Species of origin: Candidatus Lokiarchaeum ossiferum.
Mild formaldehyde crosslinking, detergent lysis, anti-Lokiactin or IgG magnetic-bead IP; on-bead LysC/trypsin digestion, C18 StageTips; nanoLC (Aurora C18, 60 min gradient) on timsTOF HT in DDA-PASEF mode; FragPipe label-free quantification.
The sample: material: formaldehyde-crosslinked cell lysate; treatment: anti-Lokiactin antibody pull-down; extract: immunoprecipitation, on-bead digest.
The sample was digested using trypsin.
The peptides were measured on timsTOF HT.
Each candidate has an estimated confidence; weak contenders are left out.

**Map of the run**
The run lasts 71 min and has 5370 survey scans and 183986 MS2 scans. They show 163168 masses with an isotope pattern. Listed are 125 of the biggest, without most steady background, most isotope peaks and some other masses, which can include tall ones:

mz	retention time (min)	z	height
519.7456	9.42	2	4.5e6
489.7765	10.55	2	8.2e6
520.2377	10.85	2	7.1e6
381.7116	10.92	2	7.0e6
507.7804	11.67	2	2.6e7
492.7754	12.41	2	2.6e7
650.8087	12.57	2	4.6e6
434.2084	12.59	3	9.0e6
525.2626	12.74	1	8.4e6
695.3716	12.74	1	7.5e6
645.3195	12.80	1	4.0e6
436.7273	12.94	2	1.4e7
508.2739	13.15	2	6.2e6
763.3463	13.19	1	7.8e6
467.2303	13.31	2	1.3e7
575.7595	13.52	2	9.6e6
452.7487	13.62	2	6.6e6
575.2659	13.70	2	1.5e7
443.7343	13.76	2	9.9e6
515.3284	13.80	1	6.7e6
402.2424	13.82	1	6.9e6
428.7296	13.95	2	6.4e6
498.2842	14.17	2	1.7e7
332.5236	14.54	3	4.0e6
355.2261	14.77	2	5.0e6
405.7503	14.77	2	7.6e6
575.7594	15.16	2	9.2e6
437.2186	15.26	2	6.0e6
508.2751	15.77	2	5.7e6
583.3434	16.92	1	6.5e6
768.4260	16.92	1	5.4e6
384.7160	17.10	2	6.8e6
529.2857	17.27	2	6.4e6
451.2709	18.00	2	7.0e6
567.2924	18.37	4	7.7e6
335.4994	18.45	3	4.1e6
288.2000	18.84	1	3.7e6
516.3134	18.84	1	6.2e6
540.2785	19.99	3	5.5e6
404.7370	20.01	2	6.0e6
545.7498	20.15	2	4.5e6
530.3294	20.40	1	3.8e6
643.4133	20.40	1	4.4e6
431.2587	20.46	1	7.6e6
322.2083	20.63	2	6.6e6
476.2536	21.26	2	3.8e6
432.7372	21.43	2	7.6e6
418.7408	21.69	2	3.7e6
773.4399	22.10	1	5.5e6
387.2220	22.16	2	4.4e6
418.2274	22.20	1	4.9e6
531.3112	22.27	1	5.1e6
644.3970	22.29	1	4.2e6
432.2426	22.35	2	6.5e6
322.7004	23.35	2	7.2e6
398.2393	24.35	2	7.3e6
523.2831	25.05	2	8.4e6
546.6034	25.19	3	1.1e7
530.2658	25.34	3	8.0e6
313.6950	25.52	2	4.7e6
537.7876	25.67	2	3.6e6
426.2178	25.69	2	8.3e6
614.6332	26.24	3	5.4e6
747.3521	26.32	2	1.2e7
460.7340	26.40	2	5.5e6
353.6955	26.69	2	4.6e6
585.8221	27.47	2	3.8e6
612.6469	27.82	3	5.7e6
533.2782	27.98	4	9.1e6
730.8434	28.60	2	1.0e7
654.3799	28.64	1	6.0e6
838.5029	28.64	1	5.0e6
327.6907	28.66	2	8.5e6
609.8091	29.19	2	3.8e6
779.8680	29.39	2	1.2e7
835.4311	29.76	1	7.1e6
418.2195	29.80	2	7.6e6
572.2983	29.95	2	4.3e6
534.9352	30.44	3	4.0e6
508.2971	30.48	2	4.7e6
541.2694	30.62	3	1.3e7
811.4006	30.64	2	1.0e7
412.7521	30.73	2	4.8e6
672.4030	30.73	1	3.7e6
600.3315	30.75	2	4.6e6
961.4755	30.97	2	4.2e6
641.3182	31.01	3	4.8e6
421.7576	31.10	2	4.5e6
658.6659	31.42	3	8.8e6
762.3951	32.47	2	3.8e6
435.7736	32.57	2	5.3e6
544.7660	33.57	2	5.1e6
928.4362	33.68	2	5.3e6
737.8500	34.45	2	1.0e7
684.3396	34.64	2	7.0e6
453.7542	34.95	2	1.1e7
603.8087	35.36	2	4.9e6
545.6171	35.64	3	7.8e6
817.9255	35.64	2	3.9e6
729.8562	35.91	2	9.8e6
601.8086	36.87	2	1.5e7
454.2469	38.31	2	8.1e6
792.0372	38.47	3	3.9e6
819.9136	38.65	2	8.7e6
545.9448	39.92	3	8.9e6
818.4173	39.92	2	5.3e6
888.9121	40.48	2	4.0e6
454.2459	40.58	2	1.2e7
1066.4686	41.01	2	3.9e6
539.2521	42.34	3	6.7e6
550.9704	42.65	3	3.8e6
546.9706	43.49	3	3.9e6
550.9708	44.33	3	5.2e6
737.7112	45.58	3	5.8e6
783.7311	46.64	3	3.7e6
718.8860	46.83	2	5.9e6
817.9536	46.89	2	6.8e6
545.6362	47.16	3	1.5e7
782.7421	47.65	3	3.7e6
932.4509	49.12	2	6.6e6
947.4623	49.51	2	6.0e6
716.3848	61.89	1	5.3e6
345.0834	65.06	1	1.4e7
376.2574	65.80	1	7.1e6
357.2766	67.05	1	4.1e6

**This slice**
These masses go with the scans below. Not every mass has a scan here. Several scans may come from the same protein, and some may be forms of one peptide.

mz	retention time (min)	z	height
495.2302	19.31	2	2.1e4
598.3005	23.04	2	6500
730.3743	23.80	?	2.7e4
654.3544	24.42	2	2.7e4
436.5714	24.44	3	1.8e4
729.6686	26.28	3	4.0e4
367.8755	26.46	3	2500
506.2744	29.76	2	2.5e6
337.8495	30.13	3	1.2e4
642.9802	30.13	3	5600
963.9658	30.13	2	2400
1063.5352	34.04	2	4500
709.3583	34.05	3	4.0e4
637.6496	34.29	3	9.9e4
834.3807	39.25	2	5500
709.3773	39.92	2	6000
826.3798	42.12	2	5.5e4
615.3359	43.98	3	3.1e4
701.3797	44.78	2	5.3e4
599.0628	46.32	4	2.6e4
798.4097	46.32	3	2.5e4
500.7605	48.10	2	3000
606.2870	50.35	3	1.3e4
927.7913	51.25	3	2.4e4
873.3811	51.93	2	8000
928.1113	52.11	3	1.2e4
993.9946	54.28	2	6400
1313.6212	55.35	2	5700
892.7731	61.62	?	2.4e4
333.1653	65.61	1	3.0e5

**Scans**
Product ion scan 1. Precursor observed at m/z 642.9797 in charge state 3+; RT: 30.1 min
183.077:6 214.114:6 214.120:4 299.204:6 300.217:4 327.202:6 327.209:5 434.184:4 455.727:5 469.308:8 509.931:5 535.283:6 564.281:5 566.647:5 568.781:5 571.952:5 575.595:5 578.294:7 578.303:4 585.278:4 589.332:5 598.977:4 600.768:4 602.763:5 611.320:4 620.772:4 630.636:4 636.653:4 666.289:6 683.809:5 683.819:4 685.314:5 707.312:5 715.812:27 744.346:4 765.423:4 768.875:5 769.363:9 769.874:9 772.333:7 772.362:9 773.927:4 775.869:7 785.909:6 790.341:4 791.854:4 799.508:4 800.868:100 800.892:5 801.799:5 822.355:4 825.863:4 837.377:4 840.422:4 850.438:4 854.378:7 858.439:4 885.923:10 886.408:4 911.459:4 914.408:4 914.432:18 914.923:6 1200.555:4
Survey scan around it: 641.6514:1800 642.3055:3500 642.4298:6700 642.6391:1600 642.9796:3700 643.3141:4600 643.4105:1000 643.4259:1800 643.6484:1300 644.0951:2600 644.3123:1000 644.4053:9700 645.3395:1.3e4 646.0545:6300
Match: VGGIGITEPEHGSDAVNM[Oxidation]K
Estimated confidence: confident
Not ruled out: -
Interpreted peaks: b3 at 214.120, b4 at 327.202, y5 at 578.294, y11++ at 600.768, y13-CH4SO++ at 683.819, y13-NH3++ at 707.312, y13++ at 715.812, y14++ at 772.362, y15-H2O++ at 791.854, y15++ at 800.868, y8 at 837.377, y17++ at 885.923, y18++ at 914.432, y11 at 1200.555

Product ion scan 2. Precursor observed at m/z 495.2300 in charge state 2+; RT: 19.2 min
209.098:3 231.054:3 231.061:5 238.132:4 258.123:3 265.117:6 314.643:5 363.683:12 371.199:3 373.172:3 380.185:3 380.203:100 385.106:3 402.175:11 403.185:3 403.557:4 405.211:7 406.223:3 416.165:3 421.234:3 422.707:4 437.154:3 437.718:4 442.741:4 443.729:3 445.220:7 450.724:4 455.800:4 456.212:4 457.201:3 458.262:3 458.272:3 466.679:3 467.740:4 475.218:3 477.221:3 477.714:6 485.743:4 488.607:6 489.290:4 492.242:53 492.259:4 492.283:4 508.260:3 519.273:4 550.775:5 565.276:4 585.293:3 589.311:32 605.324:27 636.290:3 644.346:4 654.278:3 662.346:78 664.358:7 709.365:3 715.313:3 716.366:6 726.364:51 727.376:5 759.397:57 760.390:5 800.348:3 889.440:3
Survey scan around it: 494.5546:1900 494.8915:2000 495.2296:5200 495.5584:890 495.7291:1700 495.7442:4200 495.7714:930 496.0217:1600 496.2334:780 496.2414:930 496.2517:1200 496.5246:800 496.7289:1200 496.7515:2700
Match: DDPGLSTER
Estimated confidence: confident
Not ruled out: -
Interpreted peaks: b2 at 231.061, y7-H2O++ at 371.199, y7++ at 380.203, y3 at 405.211, y8++ at 437.718, y4-NH3 at 475.218, y4 at 492.242, y5 at 605.324, y6 at 662.346, y7 at 759.397

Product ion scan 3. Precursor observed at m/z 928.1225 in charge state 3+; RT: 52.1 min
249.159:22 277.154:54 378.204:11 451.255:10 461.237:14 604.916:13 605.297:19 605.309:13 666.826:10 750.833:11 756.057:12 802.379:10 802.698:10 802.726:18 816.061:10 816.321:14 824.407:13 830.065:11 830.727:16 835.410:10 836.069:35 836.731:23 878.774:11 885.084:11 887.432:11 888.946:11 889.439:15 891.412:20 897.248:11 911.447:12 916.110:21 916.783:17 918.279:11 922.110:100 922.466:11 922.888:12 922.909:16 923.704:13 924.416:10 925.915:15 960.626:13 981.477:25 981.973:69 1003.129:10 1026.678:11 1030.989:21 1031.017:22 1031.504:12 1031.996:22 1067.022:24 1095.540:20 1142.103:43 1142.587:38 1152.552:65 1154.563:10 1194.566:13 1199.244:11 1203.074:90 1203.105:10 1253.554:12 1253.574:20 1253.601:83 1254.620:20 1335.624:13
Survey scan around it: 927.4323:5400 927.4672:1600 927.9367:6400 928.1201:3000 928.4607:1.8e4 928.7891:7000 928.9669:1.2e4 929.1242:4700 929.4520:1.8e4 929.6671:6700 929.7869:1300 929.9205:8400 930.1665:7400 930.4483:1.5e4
Match: IYTTNGAVADYFSTYGVTDISN[Deamidated]PRR
Estimated confidence: possible
Not ruled out: -
Interpreted peaks: a2 at 249.159, b2 at 277.154, b3 at 378.204, b4-H2O at 461.237, y23+++ at 836.069, y15++ at 888.946, p-H2O+++ at 922.110, y17++ at 981.973, y18++ at 1031.504, y18++ 13C at 1031.996, y19++ at 1067.022, y20++ at 1095.540, y21++ at 1152.552, y22-NH3++ at 1194.566, y22++ at 1203.074, y23++ at 1253.601

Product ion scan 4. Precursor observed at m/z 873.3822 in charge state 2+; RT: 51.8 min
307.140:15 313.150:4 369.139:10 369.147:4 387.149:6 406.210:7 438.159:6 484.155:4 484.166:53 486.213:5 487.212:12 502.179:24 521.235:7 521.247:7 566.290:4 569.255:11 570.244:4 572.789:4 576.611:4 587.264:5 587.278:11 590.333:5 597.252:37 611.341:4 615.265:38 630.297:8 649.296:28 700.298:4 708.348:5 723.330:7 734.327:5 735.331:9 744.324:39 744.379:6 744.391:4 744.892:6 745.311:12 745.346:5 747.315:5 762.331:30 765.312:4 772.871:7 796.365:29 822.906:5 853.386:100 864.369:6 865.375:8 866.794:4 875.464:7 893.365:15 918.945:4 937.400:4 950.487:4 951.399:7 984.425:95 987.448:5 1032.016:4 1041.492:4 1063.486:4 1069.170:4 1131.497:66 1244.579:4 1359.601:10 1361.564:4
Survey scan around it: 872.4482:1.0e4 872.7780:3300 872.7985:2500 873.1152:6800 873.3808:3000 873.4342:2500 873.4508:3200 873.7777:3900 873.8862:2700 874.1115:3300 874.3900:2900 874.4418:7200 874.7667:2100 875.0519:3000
Match: EEQDLFMGFQDVC[Carbamidomethyl]K
Estimated confidence: confident
Not ruled out: -
Interpreted peaks: y2 at 307.140, b3-H2O at 369.139, b3 at 387.149, y3 at 406.210, b4-H2O at 484.166, b4 at 502.179, y4 at 521.235, a5 at 587.264, b5-H2O at 597.252, b5 at 615.265, y5 at 649.296, y12-H2O++ at 735.331, y12++ at 744.324, b6-NH3 at 745.311, b6 at 762.331, y6 at 796.365, y7 at 853.386, p-H2O++ at 864.369, a7 at 865.375, b7 at 893.365, y8 at 984.425, y9 at 1131.497, y10 at 1244.579, y11 at 1359.601

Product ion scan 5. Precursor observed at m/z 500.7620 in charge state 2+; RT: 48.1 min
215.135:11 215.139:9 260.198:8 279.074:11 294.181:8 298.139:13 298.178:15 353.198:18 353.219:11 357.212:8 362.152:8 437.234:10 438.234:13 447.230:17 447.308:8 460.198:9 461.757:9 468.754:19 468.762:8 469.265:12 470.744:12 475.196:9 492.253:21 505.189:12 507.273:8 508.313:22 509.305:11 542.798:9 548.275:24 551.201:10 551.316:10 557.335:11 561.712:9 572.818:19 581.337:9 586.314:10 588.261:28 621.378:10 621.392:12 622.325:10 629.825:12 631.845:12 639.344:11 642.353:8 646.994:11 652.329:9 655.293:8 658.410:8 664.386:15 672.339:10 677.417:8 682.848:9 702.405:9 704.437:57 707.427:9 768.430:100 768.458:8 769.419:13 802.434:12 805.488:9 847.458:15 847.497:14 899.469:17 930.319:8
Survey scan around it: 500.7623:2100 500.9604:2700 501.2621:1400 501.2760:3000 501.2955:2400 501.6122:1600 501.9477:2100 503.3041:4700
Match: TMM[Oxidation]LTLFK
Estimated confidence: confident
Not ruled out: -
Interpreted peaks: y2 at 294.181, p-CH4SO++ at 468.762, b4-H2O at 475.196, p-NH3++ at 492.253, y4 at 508.313, y5 at 621.392, y6-CH4SO at 704.437, y6 at 768.430, y7 at 899.469

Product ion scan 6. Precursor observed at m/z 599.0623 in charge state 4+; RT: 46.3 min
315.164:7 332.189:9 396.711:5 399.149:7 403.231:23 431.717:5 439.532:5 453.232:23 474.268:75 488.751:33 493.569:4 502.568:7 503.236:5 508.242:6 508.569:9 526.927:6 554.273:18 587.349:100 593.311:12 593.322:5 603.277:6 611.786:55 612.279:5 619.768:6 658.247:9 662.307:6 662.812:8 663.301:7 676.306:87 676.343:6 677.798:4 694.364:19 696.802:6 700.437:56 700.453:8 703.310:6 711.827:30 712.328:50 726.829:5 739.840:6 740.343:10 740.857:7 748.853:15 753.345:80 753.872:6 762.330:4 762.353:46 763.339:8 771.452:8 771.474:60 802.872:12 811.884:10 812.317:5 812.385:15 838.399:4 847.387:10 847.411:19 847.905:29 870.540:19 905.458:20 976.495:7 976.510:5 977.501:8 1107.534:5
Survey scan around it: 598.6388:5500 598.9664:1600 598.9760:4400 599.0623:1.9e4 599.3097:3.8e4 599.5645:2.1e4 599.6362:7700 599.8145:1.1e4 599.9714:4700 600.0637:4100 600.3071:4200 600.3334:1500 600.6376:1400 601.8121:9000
Match: IHRGETPNAMDEATVAILAAQGK
Estimated confidence: confident
Not ruled out: -
Interpreted peaks: y3-NH3 at 315.164, y4 at 403.231, b8++ at 453.232, y5 at 474.268, b9++ at 488.751, b14+++ at 508.569, b10++ at 554.273, y6 at 587.349, b5 at 593.311, b11-NH3++ at 603.277, b11++ at 611.786, internal PNAMDE at 658.247, b12++ at 676.306, b6 at 694.364, y7 at 700.437, b13-NH3++ at 703.310, b13++ at 711.827, b13++ 13C at 712.328, b14-H2O++ at 753.345, b14++ at 762.353, y8 at 771.474, b15-H2O++ at 802.872, b15++ at 811.884, b15++ 13C at 812.385, b16-H2O++ at 838.399, y9 at 870.540, b8 at 905.458, b9 at 976.495, b9 13C at 977.501, b10 at 1107.534

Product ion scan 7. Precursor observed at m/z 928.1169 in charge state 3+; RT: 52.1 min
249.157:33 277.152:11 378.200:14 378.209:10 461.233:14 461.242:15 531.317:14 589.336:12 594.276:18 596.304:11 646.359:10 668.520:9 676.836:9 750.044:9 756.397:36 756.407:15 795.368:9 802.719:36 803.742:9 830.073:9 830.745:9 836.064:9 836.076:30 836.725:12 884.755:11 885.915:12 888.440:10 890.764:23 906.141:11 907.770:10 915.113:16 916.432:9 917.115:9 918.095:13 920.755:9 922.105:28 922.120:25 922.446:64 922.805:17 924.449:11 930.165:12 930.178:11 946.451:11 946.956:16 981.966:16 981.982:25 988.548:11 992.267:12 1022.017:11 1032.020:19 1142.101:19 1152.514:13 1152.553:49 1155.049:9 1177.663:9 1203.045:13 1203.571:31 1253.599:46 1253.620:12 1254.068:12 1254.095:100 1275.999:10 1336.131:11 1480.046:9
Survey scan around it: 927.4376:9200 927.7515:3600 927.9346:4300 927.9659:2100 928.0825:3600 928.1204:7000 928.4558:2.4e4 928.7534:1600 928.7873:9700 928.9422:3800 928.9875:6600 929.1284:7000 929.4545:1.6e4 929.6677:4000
Match: IYTTN[Deamidated]GAVADYFSTYGVTDISNPRR
Estimated confidence: unlikely
Not ruled out: IYTTNGAVADYFSTYGVTDISN[Deamidated]PRR, unlikely
Interpreted peaks (first sequence): a2 at 249.157, b2 at 277.152, b3 at 378.200, b4-H2O at 461.242, b5 at 594.276, y23+++ at 836.064, y15++ at 888.440, p-H2O+++ at 922.105, p-NH3+++ at 922.446, y18-H2O++ at 1022.017, b11-H2O at 1152.514, y21++ at 1152.553, y23++ at 1253.599, y23++ 13C at 1254.095

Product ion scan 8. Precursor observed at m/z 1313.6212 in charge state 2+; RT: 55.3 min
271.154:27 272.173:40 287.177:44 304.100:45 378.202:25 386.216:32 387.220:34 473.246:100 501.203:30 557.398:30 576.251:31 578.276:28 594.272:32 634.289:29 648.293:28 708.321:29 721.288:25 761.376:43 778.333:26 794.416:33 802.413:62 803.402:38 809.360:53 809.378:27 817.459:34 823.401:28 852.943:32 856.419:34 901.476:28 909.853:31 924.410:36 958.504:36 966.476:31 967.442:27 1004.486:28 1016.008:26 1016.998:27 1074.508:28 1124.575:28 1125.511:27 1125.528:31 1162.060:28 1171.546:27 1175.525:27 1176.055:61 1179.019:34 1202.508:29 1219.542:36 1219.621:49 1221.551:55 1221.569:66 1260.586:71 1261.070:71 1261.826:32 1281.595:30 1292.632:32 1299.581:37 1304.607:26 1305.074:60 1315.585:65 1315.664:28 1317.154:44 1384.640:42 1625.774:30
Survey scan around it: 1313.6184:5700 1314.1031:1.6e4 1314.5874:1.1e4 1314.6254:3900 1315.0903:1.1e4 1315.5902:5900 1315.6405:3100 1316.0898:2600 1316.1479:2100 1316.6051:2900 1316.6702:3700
Match: IYTTN[Deamidated]GAVADYFSTYGVTDISNPR
Estimated confidence: likely
Not ruled out: -
Interpreted peaks: y2 at 272.173, b3 at 378.202, y3 at 386.216, y4 at 473.246, b5 at 594.272, y7 at 802.413, b8-H2O at 803.402, y8 at 901.476, y9 at 958.504, y19++ at 1016.998, y20++ at 1074.508, y22++ at 1175.525, y12-NH3 at 1292.632, b12-H2O at 1299.581, p-H2O++ at 1304.607

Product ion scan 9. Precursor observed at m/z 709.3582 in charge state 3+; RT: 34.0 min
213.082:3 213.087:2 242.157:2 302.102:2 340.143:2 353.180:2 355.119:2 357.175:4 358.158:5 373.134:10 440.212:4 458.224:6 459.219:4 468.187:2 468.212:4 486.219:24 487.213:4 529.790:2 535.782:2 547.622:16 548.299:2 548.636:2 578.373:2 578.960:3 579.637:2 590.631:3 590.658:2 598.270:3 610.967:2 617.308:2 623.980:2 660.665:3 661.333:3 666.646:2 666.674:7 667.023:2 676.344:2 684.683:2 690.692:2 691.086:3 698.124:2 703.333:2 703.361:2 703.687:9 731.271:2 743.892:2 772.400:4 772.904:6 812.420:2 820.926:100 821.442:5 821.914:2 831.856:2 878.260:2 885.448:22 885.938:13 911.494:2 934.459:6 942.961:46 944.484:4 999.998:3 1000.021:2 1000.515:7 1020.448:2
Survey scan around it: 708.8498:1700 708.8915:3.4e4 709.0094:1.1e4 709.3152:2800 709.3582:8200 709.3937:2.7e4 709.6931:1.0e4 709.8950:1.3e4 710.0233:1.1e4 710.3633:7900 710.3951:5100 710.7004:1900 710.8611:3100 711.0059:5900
Match: GAIDEPGSNNIINRGENISR
Estimated confidence: probable
Not ruled out: -
Interpreted peaks: b4 at 357.175, internal IDE at 358.158, a5 at 458.224, b5-H2O at 468.212, b5 at 486.219, y9++ at 529.790, y18+++ at 666.674, p-NH3+++ at 703.687, y13++ at 743.892, y14++ at 772.400, y14++ 13C at 772.904, y15-NH3++ at 812.420, y15++ at 820.926, y16++ at 885.448, y17++ at 942.961

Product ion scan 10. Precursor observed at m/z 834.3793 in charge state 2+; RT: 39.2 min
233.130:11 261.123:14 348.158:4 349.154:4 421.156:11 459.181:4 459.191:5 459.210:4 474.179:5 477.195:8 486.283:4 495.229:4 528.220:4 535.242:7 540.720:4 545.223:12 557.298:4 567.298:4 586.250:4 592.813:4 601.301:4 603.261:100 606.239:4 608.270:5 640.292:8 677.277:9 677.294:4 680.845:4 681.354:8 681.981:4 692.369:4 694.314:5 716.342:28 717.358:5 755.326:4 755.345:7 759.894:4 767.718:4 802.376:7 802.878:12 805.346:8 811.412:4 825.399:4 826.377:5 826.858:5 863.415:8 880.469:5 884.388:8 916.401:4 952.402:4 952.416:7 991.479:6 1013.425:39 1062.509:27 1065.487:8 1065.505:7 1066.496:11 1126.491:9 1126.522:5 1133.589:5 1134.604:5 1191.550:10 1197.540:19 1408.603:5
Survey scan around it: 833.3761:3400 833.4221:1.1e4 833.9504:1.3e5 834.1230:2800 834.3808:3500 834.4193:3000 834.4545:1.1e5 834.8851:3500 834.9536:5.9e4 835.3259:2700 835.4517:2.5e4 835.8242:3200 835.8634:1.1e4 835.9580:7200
Match: M[Oxidation]LSEEAQFLPDDEK
Estimated confidence: confident
Not ruled out: -
Interpreted peaks: a2 at 233.130, b2 at 261.123, b3 at 348.158, b4-H2O at 459.191, internal LSEE at 459.210, b4 at 477.195, y5 at 603.261, b5 at 606.239, b6 at 677.277, y6 at 716.342, p-CH4SO++ at 802.376, p-CH4SO++ 13C at 802.878, b7 at 805.346, y7 at 863.415, b8 at 952.402, y8 at 991.479, y9 at 1062.509, b9 at 1065.487, b9 13C at 1066.496, y10 at 1191.550

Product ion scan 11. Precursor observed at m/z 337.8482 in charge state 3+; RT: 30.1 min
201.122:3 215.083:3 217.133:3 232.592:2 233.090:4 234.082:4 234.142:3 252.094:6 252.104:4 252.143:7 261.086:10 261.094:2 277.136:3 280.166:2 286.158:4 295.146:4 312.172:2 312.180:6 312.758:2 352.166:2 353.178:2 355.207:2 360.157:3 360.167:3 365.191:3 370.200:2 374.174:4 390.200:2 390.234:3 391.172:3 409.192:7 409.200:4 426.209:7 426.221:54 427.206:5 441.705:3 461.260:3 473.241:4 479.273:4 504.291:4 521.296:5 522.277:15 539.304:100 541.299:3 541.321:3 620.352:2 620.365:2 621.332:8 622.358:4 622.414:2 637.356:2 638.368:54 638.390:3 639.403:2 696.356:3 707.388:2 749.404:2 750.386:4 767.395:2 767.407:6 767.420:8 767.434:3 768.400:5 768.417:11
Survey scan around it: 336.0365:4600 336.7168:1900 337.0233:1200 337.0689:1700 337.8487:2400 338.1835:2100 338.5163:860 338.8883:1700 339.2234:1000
Match: LMEVLGGHR
Estimated confidence: confident
Not ruled out: -
Interpreted peaks: a2 at 217.133, y2-NH3 at 295.146, y2 at 312.180, internal MEV at 360.157, internal LGGH at 365.191, b3 at 374.174, y4-NH3 at 409.192, y4 at 426.221, b4 at 473.241, y5-NH3 at 522.277, y5 at 539.304, y6 at 638.368, y7-H2O at 749.404, y7-NH3 at 750.386, y7 at 767.420

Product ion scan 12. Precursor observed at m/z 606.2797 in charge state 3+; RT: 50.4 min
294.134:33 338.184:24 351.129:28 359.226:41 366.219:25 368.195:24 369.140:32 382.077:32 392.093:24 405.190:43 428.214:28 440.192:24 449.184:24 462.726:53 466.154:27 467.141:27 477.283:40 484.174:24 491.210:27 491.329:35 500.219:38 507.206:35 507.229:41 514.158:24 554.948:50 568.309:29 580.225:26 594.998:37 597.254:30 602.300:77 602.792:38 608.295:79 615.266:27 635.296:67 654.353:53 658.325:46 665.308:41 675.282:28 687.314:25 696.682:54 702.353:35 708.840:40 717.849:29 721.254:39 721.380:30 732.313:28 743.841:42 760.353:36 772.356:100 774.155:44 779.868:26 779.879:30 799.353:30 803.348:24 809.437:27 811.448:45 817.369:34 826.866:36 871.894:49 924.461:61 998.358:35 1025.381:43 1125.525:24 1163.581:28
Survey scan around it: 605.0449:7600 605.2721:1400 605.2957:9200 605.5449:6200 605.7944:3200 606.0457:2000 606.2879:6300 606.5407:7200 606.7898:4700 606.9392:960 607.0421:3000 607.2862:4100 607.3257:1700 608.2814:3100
Compared with scan 4, the neutral mass is about 71.07 Da heavier. The peaks in common include scan 4's b5. Moved by the same mass, divided by the ion's charge: that scan's y3 to 477.283 (y4 here), y7 to 924.461 (y8 here), y12++ to 779.868 (y13++ here).
Match: EEQDLFMGFQDVCKK
Estimated confidence: likely
Not ruled out: -
Interpreted peaks: b3-H2O at 369.140, y8++ at 462.726, y4 at 477.283, b4-H2O at 484.174, b5-H2O at 597.254, b5 at 615.266, y11++ at 658.325, y6-H2O at 702.353, y13++ at 779.868, b14-H2O++ at 826.866, y8 at 924.461

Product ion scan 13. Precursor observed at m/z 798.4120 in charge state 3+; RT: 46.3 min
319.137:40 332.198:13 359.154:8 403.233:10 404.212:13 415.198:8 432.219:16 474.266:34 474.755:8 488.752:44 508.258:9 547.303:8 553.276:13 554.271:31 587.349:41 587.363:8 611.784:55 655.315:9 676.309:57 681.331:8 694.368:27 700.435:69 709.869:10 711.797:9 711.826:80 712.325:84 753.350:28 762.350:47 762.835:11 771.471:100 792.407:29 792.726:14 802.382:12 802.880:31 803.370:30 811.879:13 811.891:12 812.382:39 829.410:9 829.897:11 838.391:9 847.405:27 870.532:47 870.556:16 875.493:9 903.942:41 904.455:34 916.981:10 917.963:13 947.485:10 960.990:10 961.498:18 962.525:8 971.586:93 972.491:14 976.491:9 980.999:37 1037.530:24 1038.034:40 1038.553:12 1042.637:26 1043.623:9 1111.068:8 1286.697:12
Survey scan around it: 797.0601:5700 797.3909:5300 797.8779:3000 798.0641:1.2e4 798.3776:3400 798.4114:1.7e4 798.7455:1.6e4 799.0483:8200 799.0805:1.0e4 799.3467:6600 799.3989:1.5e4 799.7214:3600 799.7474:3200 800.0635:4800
The same neutral mass as scan 6, in a different charge state and at about the same time. Shared peaks include that scan's b14++, b15++, y4, y5, y6, y7, y8 and y9.
Match: IHRGETPNAMDEATVAILAAQGK
Estimated confidence: confident
Not ruled out: -
Interpreted peaks: y3 at 332.198, y4 at 403.233, y5 at 474.266, b9++ at 488.752, b10++ at 554.271, y6 at 587.349, b11++ at 611.784, b12++ at 676.309, b6 at 694.368, y7 at 700.435, b13++ at 711.826, b13++ 13C at 712.325, b14-H2O++ at 753.350, b14++ at 762.350, y8 at 771.471, p-H2O+++ at 792.407, p-NH3+++ at 792.726, b15-H2O++ at 802.880, b15-NH3++ at 803.370, b15++ at 811.879, b16-H2O++ at 838.391, b16++ at 847.405, y9 at 870.532, b17++ at 903.942, y10 at 971.586, b9 at 976.491, y11 at 1042.637, y13 at 1286.697

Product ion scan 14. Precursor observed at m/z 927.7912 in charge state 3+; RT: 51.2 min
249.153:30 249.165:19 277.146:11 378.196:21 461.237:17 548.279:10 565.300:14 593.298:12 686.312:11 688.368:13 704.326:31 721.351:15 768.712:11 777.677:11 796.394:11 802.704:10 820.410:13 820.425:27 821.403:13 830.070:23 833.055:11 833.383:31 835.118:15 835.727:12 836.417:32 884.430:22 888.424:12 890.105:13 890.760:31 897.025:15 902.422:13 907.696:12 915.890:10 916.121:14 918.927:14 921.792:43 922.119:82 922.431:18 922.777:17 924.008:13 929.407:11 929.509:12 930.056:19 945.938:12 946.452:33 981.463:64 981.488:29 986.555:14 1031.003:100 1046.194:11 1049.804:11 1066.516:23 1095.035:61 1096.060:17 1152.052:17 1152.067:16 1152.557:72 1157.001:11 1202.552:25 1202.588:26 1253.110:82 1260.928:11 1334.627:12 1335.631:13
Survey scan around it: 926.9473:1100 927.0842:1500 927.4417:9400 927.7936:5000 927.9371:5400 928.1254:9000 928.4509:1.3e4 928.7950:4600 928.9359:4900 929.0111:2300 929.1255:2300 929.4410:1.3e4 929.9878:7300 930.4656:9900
Match: IYTTNGAVADYFSTYGVTDISNPRR
Estimated confidence: probable
Not ruled out: -
Interpreted peaks: b3 at 378.196, b4-H2O at 461.237, a5 at 565.300, b5 at 593.298, b7-NH3 at 704.326, b7 at 721.351, b8 at 820.425, y15++ at 888.424, p-H2O+++ at 921.792, p-NH3+++ at 922.119, y16++ at 945.938, y17++ at 981.463, y18++ at 1031.003, y19++ at 1066.516, y20++ at 1095.035, y21++ at 1152.052, y22++ at 1202.588, y23++ at 1253.110, y24++ at 1334.627

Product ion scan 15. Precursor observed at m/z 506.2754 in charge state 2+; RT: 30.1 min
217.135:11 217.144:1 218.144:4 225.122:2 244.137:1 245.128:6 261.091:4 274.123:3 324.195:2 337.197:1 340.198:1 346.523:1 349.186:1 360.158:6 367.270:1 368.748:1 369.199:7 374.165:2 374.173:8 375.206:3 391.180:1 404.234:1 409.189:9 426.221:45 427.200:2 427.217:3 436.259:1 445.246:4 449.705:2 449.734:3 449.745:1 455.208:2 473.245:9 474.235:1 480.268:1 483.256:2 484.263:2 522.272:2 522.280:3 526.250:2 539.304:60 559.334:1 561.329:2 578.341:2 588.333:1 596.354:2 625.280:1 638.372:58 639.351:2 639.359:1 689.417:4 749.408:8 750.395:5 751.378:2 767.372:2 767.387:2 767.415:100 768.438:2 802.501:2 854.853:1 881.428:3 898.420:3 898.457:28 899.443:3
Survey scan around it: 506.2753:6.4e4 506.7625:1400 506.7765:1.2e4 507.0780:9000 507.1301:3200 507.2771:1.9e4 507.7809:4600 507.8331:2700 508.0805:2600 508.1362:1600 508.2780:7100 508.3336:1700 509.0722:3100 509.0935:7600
The same neutral mass as scan 11, in a different charge state and at about the same time. Shared peaks include that scan's b3, b4, y4, y5, y6 and y7.
Match: LMEVLGGHR
Estimated confidence: confident
Not ruled out: -
Interpreted peaks: a2 at 217.135, internal ME at 261.091, internal MEV at 360.158, y3 at 369.199, b3 at 374.173, y7-H2O++ at 375.206, y4 at 426.221, a4 at 445.246, y8++ at 449.734, b4 at 473.245, y5-NH3 at 522.280, y5 at 539.304, y6 at 638.372, y7-H2O at 749.408, y7-NH3 at 750.395, y7 at 767.415, y8-NH3 at 881.428, y8 at 898.457

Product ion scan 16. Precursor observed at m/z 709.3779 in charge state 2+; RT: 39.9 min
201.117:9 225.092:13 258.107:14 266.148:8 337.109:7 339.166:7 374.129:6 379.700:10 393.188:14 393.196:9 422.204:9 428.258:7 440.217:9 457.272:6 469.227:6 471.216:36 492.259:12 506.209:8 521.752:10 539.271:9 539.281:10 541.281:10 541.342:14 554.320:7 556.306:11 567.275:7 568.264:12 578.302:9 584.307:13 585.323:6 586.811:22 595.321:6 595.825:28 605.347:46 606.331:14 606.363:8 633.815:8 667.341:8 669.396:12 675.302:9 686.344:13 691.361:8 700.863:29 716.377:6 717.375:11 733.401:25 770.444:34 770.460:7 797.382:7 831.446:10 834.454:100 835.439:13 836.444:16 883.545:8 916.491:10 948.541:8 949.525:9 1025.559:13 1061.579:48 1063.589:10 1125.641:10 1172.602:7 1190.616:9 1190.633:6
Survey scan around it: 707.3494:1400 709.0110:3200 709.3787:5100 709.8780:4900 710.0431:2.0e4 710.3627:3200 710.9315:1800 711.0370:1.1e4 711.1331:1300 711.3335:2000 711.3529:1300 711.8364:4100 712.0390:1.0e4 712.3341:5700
Match: VEQNITQLVM[Oxidation]AR
Estimated confidence: confident
Not ruled out: -
Interpreted peaks: internal EQ at 258.107, b3-H2O at 339.166, y3 at 393.188, y4-CH4SO at 428.258, b4 at 471.216, y4 at 492.259, y5-CH4SO at 541.342, a5 at 556.306, b5-NH3 at 567.275, b5 at 584.307, y10-NH3++ at 586.811, y10++ at 595.321, y5 at 605.347, b6-H2O at 667.341, p-NH3++ at 700.863, y6-NH3 at 716.377, y6 at 733.401, y7 at 834.454, b9 at 1025.559, y9 at 1061.579, y10-CH4SO at 1125.641, b10 at 1172.602

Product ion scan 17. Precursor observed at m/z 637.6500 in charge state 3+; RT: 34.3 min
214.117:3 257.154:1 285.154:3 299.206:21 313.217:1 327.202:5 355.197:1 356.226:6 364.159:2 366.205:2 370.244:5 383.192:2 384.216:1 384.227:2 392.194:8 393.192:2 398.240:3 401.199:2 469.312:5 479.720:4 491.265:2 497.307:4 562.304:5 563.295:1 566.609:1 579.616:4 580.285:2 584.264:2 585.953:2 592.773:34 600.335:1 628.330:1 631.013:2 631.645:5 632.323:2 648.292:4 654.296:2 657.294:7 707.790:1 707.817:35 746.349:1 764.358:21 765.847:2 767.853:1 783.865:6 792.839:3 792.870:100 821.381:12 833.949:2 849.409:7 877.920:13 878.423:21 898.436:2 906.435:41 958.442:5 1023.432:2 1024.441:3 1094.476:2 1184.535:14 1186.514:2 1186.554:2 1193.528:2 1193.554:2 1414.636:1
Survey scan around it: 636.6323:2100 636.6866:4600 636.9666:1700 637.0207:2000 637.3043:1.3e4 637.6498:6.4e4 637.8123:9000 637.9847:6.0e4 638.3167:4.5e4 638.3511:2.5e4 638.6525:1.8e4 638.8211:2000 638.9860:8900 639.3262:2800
Compared with scan 1, the neutral mass is about 15.99 Da lighter. Recurring here: scan 1's b3 and b4. Shifted by that mass, divided by the ion's charge: scan 1's y5 to 562.304, y8 to 821.381, y11++ to 592.773, y13++ to 707.817, y15++ to 792.870.
Match: VGGIGITEPEHGSDAVNMK
Estimated confidence: confident
Not ruled out: -
Interpreted peaks: b3 at 214.117, internal AVN at 285.154, a4 at 299.206, b4 at 327.202, internal PEH at 364.159, b5 at 384.227, y3 at 392.194, a6 at 469.312, y9++ at 479.720, y4 at 491.265, b6 at 497.307, y5 at 562.304, y16+++ at 566.609, y11-NH3++ at 584.264, y11++ at 592.773, p-H2O+++ at 631.645, y12-H2O++ at 648.292, y12++ at 657.294, y13++ at 707.817, y7-H2O at 746.349, y7 at 764.358, y15-H2O++ at 783.865, y15++ at 792.870, y8 at 821.381, y16++ at 849.409, y17++ at 877.920, y17++ 13C at 878.423, y18++ at 906.435, y9 at 958.442, y11 at 1184.535, y13 at 1414.636

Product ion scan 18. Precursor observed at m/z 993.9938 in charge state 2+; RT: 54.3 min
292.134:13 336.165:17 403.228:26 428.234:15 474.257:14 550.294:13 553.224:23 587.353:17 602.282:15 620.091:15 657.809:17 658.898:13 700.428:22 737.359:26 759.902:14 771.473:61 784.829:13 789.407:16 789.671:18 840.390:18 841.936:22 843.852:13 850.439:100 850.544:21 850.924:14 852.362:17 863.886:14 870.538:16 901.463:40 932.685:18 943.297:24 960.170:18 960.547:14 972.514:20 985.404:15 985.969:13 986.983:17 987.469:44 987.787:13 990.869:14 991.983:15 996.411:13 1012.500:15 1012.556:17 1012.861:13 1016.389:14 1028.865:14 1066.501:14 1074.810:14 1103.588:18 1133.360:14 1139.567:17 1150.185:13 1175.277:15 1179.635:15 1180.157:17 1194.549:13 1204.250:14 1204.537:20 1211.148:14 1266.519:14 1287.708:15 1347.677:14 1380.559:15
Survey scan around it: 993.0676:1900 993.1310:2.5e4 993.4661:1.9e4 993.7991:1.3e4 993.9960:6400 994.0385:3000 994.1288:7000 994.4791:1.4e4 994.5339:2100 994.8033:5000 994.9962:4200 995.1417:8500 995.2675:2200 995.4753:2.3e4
Compared with scan 13, the neutral mass is about 406.24 Da lighter. Recurring here: that scan's y4, y6, y7, y8 and y9.
Match: GETPNAMDEATVAILAAQGK
Estimated confidence: probable
Not ruled out: -
Interpreted peaks: y4 at 403.228, b6-NH3 at 553.224, y6 at 587.353, y7 at 700.428, y8 at 771.473, y17-NH3++ at 841.936, y17++ at 850.439, y9 at 870.538, b10 at 1016.389

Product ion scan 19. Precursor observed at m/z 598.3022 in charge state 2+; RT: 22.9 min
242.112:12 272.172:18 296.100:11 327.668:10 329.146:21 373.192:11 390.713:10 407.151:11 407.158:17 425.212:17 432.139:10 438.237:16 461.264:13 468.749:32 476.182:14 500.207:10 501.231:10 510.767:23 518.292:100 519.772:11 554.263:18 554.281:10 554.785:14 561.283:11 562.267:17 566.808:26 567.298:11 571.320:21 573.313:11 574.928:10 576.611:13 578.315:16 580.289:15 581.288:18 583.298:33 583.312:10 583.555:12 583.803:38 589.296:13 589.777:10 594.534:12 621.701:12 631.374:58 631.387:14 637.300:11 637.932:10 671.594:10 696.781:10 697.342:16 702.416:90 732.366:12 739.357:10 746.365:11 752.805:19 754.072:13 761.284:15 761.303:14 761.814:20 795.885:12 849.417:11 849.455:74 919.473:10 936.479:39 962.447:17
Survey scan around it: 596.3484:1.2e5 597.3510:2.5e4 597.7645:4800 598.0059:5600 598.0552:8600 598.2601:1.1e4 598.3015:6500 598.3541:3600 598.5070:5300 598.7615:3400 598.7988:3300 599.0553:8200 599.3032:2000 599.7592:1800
Match: ASTSM[Oxidation]AIGSNIK
Estimated confidence: confident
Not ruled out: -
Interpreted peaks: b3-H2O at 242.112, b4-H2O at 329.146, internal TSM[Oxidation]A at 407.158, y4 at 461.264, y9++ at 468.749, b5-H2O at 476.182, b6-CH4SO at 501.231, y5 at 518.292, y11-NH3++ at 554.263, p-H2O++ at 589.296, y6 at 631.374, y7 at 702.416, y8 at 849.455, y9-NH3 at 919.473, y9 at 936.479

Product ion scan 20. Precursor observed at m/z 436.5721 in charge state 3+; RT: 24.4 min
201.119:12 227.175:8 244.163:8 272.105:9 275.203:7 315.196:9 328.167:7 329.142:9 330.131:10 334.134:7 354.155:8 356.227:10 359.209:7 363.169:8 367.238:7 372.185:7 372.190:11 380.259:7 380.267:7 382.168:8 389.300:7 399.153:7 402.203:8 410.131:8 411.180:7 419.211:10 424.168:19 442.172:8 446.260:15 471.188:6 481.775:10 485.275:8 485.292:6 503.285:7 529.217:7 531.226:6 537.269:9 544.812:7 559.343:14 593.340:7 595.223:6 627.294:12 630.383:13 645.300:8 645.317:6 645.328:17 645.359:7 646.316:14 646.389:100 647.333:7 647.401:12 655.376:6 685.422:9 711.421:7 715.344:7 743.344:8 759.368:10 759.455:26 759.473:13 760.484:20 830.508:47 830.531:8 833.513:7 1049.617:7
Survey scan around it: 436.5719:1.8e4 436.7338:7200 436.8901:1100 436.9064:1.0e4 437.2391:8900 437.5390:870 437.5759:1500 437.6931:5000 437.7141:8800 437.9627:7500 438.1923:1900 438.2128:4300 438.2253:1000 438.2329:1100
Match: ASTSMAIGSNIKK
Estimated confidence: probable
Not ruled out: -
Interpreted peaks: y2 at 275.203, b4-H2O at 329.142, internal NIK at 356.227, internal IGSN at 372.190, b6-H2O at 531.226, y6 at 646.389, y7 at 759.473, y8 at 830.508

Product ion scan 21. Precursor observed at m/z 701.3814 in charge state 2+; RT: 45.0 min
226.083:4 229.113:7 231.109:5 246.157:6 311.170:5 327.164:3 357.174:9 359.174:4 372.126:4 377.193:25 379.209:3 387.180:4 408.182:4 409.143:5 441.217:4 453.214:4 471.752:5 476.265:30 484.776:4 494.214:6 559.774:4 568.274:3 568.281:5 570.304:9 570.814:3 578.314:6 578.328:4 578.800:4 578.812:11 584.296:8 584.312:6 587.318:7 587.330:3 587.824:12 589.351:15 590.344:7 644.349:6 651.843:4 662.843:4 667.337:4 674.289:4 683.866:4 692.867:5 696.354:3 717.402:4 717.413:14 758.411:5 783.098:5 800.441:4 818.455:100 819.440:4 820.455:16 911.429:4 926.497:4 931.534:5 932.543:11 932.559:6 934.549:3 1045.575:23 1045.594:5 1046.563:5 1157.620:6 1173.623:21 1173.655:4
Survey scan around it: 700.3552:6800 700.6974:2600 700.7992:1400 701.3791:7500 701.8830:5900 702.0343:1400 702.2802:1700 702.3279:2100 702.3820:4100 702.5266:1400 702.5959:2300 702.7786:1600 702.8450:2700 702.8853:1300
Compared with scan 16, this peptide measures about 15.99 Da lighter. Shared peaks include scan 16's b5. Shifted by that mass: scan 16's y3 to 377.193, y4 to 476.265, y5 to 589.351, y6 to 717.413, y7 to 818.455.
Match: VEQNITQLVMAR
Estimated confidence: confident
Not ruled out: -
Interpreted peaks: y2 at 246.157, b3 at 357.174, y3 at 377.193, b4-H2O at 453.214, y4 at 476.265, y10-H2O++ at 578.314, y10-NH3++ at 578.812, b5 at 584.296, y10++ at 587.318, y5 at 589.351, y11++ at 651.843, b6-H2O at 667.337, p-NH3++ at 692.867, y6 at 717.413, y7-H2O at 800.441, y7 at 818.455, b8 at 926.497, y8 at 931.534, y9 at 1045.575, y10 at 1173.655

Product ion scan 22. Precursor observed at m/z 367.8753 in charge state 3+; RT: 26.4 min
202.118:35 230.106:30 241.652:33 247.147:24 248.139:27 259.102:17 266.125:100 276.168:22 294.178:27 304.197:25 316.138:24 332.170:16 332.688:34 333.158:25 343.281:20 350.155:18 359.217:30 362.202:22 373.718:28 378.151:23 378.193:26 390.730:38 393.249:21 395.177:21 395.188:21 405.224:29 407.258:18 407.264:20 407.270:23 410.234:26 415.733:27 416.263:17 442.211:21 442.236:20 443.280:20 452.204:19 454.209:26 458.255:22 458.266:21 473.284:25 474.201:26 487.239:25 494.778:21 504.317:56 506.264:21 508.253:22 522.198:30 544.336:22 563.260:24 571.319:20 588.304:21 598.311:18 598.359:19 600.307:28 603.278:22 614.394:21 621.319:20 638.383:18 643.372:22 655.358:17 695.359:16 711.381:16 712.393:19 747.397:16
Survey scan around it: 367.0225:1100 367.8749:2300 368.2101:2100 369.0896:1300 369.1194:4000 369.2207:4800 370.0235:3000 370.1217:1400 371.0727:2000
Match: HQFGKPLFK
Estimated confidence: probable
Not ruled out: -
Interpreted peaks: b2 at 266.125, y2-H2O at 276.168, y2 at 294.178, internal QFG at 333.158, p-NH3+++ at 362.202, b3-H2O at 395.177, y3 at 407.264, y7-NH3++ at 410.234, b4-H2O at 452.204, y4 at 504.317, b5 at 598.311, b6 at 695.359

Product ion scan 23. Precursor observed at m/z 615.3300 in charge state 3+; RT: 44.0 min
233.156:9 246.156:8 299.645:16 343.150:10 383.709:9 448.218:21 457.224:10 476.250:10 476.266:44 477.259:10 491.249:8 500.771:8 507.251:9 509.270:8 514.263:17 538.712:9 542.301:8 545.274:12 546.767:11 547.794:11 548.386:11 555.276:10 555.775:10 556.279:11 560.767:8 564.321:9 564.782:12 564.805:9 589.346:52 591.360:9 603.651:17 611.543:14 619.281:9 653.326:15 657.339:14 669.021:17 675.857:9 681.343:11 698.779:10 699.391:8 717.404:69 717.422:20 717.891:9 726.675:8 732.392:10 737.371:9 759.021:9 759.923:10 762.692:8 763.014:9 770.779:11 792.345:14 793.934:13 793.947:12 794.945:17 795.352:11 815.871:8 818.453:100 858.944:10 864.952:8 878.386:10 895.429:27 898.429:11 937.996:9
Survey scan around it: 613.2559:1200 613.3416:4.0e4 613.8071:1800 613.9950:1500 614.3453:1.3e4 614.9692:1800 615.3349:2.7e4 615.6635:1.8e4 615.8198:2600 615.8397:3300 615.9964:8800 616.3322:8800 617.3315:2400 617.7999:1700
Against scan 21, the neutral mass is about 442.22 Da heavier. Recurring here: scan 21's y2, y4, y5, y6 and y7.
Match: EQGKVEQNITQLVMAR
Estimated confidence: confident
Not ruled out: -
Interpreted peaks: y2 at 246.156, b8-H2O++ at 448.218, b8++ at 457.224, y4 at 476.266, b5 at 542.301, b10-H2O++ at 555.276, b10-NH3++ at 555.775, b10-NH3++ 13C at 556.279, y5 at 589.346, b6-H2O at 653.326, b12-H2O++ at 675.857, y6 at 717.404, y14++ at 793.934, y7 at 818.453, b8-H2O at 895.429

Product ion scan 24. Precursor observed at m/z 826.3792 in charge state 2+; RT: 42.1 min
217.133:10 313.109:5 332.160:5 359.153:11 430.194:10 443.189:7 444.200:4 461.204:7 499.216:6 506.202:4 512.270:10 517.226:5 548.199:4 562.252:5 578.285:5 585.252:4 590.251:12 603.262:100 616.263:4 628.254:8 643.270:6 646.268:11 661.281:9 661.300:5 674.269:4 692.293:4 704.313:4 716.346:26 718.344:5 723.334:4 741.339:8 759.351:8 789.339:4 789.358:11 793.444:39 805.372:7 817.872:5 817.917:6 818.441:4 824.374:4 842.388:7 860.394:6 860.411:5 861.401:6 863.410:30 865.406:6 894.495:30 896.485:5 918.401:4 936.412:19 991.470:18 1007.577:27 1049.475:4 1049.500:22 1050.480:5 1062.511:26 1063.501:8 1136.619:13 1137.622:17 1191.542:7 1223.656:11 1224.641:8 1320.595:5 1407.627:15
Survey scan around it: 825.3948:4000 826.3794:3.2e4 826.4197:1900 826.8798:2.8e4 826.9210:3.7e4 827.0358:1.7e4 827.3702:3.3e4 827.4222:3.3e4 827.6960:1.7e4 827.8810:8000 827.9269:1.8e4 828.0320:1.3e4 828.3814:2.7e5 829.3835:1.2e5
Against scan 10, this peptide measures about 16.00 Da lighter. Shared peaks include scan 10's y5, y6, y7, y8, y9 and y10. Shifted by that mass: that scan's b3 to 332.160, b4 to 461.204, b5 to 590.251, b6 to 661.281, b7 to 789.339.
Match: MLSEEAQFLPDDEK
Estimated confidence: confident
Not ruled out: -
Interpreted peaks: a2 at 217.133, b3 at 332.160, b4-H2O at 443.189, b4 at 461.204, y4 at 506.202, a5 at 562.252, y5-H2O at 585.252, b5 at 590.251, y5 at 603.262, b6-H2O at 643.270, b6 at 661.281, y12++ at 704.313, y6 at 716.346, b7 at 789.339, p-NH3++ at 817.872, y7 at 863.410, b8-H2O at 918.401, b8 at 936.412, y8 at 991.470, b9 at 1049.500, y9 at 1062.511, y10 at 1191.542, y11 at 1320.595, y12 at 1407.627

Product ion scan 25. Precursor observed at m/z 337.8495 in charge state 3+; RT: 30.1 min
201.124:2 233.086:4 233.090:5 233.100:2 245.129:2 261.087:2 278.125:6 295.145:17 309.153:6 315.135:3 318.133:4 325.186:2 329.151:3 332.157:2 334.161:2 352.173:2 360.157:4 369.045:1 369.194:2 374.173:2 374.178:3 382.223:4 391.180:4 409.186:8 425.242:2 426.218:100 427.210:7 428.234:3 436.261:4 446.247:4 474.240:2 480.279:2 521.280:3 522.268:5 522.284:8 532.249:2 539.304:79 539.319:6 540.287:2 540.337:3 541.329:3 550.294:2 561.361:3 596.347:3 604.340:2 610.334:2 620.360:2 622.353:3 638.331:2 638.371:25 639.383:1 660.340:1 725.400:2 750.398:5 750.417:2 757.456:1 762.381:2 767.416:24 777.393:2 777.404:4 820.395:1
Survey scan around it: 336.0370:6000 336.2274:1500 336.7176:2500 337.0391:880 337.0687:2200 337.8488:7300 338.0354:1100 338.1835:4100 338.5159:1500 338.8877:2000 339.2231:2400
The same precursor as scan 11 and at about the same time. The peaks in common include scan 11's b3, y4, y5, y6 and y7.
Match: LMEVLGGHR
Estimated confidence: confident
Not ruled out: -
Interpreted peaks: b2 at 245.129, internal ME at 261.087, y2-NH3 at 295.145, y3-NH3 at 352.173, internal MEV at 360.157, y3 at 369.194, b3 at 374.173, y4-NH3 at 409.186, y4 at 426.218, y5-NH3 at 522.284, y5 at 539.304, y6 at 638.371, y7-NH3 at 750.398, y7 at 767.416

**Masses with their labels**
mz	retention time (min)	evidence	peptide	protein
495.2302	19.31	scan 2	DDPGLSTER	Crotonobetainyl-CoA reductase (A0ABY6HN16)
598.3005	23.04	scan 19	ASTSM[Oxidation]AIGSNIK	Crotonobetainyl-CoA reductase (A0ABY6HN16)
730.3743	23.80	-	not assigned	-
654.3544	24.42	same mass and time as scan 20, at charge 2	ASTSMAIGSNIKK	Crotonobetainyl-CoA reductase (A0ABY6HN16)
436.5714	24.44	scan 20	ASTSMAIGSNIKK	Crotonobetainyl-CoA reductase (A0ABY6HN16)
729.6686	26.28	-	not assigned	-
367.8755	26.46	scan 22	HQFGKPLFK	Crotonobetainyl-CoA reductase (A0ABY6HN16)
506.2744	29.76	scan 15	LMEVLGGHR	Crotonobetainyl-CoA reductase (A0ABY6HN16)
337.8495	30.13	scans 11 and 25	LMEVLGGHR	Crotonobetainyl-CoA reductase (A0ABY6HN16)
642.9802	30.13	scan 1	VGGIGITEPEHGSDAVNM[Oxidation]K	Crotonobetainyl-CoA reductase (A0ABY6HN16)
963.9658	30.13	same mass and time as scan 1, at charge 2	VGGIGITEPEHGSDAVNM[Oxidation]K	Crotonobetainyl-CoA reductase (A0ABY6HN16)
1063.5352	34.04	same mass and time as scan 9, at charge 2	GAIDEPGSNNIINRGENISR	Crotonobetainyl-CoA reductase (A0ABY6HN16)
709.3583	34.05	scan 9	GAIDEPGSNNIINRGENISR	Crotonobetainyl-CoA reductase (A0ABY6HN16)
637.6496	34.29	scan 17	VGGIGITEPEHGSDAVNMK	Crotonobetainyl-CoA reductase (A0ABY6HN16)
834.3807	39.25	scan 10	M[Oxidation]LSEEAQFLPDDEK	Crotonobetainyl-CoA reductase (A0ABY6HN16)
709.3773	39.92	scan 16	VEQNITQLVM[Oxidation]AR	Crotonobetainyl-CoA reductase (A0ABY6HN16)
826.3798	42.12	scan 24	MLSEEAQFLPDDEK	Crotonobetainyl-CoA reductase (A0ABY6HN16)
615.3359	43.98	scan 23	EQGKVEQNITQLVMAR	Crotonobetainyl-CoA reductase (A0ABY6HN16)
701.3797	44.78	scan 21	VEQNITQLVMAR	Crotonobetainyl-CoA reductase (A0ABY6HN16)
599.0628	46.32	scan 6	IHRGETPNAMDEATVAILAAQGK	Crotonobetainyl-CoA reductase (A0ABY6HN16)
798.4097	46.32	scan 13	IHRGETPNAMDEATVAILAAQGK	Crotonobetainyl-CoA reductase (A0ABY6HN16)
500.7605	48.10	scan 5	TMM[Oxidation]LTLFK	Crotonobetainyl-CoA reductase (A0ABY6HN16)
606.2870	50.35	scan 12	EEQDLFMGFQDVCKK (uncertain)	Crotonobetainyl-CoA reductase (A0ABY6HN16), if the peptide is right
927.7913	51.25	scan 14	IYTTNGAVADYFSTYGVTDISNPRR	Crotonobetainyl-CoA reductase (A0ABY6HN16)
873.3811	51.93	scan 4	EEQDLFMGFQDVC[Carbamidomethyl]K	Crotonobetainyl-CoA reductase (A0ABY6HN16)
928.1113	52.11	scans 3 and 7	IYTTNGAVADYFSTYGVTDISN[Deamidated]PRR (only a guess)	Crotonobetainyl-CoA reductase (A0ABY6HN16), if the peptide is right
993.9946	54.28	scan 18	GETPNAMDEATVAILAAQGK	Crotonobetainyl-CoA reductase (A0ABY6HN16)
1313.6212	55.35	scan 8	IYTTN[Deamidated]GAVADYFSTYGVTDISNPR (uncertain)	Crotonobetainyl-CoA reductase (A0ABY6HN16), if the peptide is right
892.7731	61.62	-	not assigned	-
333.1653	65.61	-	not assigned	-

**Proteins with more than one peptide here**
- Scans 1, 2, 4, 5, 6, 9, 10, 11, 13, 14, 15, 16, 17, 18, 19, 20, 21, 22, 23, 24 and 25: 15 peptides of Crotonobetainyl-CoA reductase (NEF87_001191, A0ABY6HN16). These scans cover residues 51-64, 156-174, 192-224, 226-234, 305-313, 350-372, 394-422, 435-447, 451-466 and 470-483 of its 530 residues. Scans 3, 7, 8 and 12 may belong here too.